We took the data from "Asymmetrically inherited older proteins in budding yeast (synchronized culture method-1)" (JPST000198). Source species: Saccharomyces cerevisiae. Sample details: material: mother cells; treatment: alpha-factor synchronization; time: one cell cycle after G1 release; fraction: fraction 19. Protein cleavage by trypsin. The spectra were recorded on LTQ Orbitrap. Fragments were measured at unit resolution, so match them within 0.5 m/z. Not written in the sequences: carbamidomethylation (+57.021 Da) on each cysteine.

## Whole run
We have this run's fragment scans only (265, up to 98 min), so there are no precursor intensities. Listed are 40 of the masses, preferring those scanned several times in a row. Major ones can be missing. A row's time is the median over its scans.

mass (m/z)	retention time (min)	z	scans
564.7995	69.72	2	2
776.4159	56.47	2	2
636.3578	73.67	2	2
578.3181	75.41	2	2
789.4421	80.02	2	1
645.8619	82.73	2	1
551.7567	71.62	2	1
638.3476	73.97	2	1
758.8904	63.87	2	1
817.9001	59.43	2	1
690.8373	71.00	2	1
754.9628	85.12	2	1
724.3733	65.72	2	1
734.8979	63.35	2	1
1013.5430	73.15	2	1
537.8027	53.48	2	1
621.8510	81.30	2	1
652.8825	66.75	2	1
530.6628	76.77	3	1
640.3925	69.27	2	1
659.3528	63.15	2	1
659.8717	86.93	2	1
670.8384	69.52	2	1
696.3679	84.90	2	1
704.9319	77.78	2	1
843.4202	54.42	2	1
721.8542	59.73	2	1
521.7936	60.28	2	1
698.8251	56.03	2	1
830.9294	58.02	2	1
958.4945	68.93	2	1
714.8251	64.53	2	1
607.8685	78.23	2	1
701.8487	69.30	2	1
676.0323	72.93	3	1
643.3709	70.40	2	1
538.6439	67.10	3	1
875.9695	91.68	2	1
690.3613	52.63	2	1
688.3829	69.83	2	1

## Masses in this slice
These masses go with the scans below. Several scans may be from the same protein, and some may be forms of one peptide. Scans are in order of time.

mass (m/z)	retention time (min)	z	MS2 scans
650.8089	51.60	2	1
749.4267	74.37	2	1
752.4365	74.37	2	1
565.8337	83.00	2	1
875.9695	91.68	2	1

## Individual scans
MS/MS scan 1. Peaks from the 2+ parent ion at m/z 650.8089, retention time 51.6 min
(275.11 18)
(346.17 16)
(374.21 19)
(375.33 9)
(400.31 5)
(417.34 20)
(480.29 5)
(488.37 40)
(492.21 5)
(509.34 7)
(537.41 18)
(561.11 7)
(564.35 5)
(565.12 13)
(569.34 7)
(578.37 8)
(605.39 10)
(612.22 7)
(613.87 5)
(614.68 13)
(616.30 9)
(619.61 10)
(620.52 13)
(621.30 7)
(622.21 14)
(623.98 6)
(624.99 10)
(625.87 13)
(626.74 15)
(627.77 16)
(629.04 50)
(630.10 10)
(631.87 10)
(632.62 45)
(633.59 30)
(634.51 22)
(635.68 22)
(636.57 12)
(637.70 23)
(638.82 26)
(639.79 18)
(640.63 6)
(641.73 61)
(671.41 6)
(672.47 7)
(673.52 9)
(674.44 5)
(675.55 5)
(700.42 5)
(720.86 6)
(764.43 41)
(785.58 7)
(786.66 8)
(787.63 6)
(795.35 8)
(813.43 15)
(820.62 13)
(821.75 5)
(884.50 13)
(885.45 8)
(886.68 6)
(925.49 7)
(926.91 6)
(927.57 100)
Top hit: CGGVYLYANQR (0.95)
Protein: Glutamine-dependent NAD(+) synthetase (QNS1, P38795)
Fragment ions: 927.57 is y7, 641.73 is precursor-H2O^2, 764.43 is y6, 488.37 is y4, 417.34 is y3, 374.21 is b4, 275.11 is b3, 537.41 is b5, 346.17 is a4, 813.43 is b7, 884.50 is b8, 885.45 is b8 isotope, 795.35 is b7-H2O, 509.34 is a5, 400.31 is y3-NH3

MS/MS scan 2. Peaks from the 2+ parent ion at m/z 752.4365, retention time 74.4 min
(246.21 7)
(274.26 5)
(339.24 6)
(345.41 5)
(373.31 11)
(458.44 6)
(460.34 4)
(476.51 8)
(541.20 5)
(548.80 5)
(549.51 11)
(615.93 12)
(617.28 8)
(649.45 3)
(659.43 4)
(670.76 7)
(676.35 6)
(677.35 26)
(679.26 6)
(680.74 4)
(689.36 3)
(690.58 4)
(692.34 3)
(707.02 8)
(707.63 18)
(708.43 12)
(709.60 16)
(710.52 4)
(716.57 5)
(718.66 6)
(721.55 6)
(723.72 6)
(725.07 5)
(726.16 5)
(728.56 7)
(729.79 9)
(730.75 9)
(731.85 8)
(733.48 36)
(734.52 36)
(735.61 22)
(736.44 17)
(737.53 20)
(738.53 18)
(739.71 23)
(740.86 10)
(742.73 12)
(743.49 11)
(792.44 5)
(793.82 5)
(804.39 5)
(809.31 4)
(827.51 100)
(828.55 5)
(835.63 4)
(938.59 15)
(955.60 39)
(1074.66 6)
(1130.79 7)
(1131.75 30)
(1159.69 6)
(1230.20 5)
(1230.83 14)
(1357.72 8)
Top hit: no reliable match

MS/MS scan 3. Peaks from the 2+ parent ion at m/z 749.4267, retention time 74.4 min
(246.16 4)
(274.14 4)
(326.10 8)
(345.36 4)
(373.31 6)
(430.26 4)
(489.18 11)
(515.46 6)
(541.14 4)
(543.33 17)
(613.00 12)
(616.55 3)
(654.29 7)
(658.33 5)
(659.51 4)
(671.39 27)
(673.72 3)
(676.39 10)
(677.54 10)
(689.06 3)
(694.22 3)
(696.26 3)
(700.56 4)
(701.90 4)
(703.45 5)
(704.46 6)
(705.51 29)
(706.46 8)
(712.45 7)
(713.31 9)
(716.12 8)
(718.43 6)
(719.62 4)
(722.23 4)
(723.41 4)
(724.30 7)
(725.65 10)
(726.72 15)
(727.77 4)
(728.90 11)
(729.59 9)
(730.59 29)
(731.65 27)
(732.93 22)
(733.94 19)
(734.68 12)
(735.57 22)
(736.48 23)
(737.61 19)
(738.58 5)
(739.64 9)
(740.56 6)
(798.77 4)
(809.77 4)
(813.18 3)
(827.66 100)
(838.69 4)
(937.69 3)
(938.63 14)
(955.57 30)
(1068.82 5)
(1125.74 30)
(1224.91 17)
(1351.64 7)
Top hit: CIVGLQPNGTIVVK (0.99)
Protein: Alpha N-terminal protein methyltransferase 1 (TAE1, P38340)
Fragment ions: 827.66 is y8, 955.57 is y9, 1125.74 is y11, 730.59 is y7, 671.39 is b6, 543.33 is b5, 1224.91 is y12, 938.63 is y9-NH3, 613.00 is y12^2, 712.45 is y7-H2O, 654.29 is b6-NH3, 1351.64 is b13, 373.31 is b3, 515.46 is a5, 1068.82 is y10, 274.14 is b2, 430.26 is b4, 616.55 is y6, 937.69 is y9-H2O

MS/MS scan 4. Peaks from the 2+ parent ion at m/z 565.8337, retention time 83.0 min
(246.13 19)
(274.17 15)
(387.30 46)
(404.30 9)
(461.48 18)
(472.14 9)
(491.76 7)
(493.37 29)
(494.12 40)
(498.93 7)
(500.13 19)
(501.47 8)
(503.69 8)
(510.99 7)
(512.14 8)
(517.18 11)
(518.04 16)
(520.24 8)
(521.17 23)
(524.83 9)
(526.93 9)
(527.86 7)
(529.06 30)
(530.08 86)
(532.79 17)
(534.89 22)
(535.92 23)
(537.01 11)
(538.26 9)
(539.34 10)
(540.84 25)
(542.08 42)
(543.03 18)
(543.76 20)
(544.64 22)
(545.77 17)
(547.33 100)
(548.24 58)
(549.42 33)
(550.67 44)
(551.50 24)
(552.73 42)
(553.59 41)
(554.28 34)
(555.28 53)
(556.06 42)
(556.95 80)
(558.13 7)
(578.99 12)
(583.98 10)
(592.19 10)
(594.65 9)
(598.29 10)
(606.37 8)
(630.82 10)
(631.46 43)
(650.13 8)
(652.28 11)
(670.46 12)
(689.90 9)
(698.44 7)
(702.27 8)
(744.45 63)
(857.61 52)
Top hit: CLILGLGSIGK (0.98)
Protein: Putative 2-hydroxyacid dehydrogenase YGL185C (YGL185C, P53100)
Fragment ions: 556.95 is precursor-H2O^2, 744.45 is y8, 857.61 is y9, 387.30 is b3, 631.46 is y7, 246.13 is a2, 461.48 is y5, 274.17 is b2, 670.46 is b6, 539.34 is b5-H2O, 404.30 is y4

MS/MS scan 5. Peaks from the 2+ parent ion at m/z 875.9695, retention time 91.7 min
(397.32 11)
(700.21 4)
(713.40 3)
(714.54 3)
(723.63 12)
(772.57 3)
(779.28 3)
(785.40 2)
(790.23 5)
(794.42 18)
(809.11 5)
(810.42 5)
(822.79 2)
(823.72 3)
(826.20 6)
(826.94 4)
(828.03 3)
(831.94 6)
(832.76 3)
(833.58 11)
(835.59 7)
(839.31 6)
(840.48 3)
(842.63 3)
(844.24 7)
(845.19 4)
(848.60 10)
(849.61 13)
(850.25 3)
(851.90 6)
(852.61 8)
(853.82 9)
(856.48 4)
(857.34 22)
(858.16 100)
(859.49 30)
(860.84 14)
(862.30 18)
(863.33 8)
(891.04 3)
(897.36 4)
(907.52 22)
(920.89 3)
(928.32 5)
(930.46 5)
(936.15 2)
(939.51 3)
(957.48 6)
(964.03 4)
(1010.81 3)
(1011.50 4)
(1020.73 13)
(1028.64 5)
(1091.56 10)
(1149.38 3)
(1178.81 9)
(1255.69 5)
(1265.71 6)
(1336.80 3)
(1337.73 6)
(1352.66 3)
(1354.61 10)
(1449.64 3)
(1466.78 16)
Top hit: NGINSSSAIIANLVSYK (0.99)
Protein: Putative uncharacterized oxidoreductase YGL039W (YGL039W, P53183)
Fragment ions: 907.52 is y8, 794.42 is y7, 1466.78 is y14, 1020.73 is y9, 723.63 is y6, 397.32 is y3, 1354.61 is b14, 1091.56 is y10, 1178.81 is y11, 844.24 is b9, 957.48 is b10, 1337.73 is b14-NH3, 1265.71 is y12, 1028.64 is b11, 1255.69 is b13, 845.19 is b9 isotope, 1011.50 is b11-NH3, 713.40 is b8-H2O, 939.51 is b10-H2O, 1336.80 is b14-H2O, 1352.66 is y13

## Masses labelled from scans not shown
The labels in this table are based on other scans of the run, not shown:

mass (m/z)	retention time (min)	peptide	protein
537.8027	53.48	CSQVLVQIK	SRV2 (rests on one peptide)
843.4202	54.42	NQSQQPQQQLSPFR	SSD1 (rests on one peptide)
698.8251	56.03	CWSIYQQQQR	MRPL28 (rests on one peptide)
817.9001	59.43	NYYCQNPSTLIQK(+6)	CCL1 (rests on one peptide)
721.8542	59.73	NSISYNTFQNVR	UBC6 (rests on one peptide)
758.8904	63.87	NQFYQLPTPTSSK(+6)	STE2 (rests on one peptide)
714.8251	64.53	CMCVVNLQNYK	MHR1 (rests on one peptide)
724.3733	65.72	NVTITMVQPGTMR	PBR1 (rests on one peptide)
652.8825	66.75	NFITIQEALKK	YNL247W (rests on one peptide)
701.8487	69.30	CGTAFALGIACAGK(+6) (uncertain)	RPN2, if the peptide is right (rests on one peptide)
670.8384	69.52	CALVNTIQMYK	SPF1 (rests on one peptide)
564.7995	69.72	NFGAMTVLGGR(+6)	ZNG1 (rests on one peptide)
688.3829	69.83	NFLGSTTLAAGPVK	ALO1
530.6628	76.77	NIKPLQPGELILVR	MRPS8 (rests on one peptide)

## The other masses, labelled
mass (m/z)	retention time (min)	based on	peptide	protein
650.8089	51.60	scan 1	CGGVYLYANQR	QNS1
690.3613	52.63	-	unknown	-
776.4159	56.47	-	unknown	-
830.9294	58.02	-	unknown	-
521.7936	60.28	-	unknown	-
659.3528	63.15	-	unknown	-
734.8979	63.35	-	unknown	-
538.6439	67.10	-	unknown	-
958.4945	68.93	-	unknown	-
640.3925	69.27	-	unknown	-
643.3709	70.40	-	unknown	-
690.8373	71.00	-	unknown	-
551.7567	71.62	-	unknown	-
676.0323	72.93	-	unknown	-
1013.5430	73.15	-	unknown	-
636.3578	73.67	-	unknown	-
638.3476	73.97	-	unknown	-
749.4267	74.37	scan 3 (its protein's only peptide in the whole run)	CIVGLQPNGTIVVK	TAE1 (rests on one peptide)
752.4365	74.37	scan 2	unknown	-
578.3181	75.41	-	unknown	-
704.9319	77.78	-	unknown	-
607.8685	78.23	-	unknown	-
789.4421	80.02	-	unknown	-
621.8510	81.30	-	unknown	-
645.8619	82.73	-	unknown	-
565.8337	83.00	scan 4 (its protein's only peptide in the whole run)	CLILGLGSIGK	YGL185C (rests on one peptide)
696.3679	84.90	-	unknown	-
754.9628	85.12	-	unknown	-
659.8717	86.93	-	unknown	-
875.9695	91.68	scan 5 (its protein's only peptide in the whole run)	NGINSSSAIIANLVSYK	YGL039W (rests on one peptide)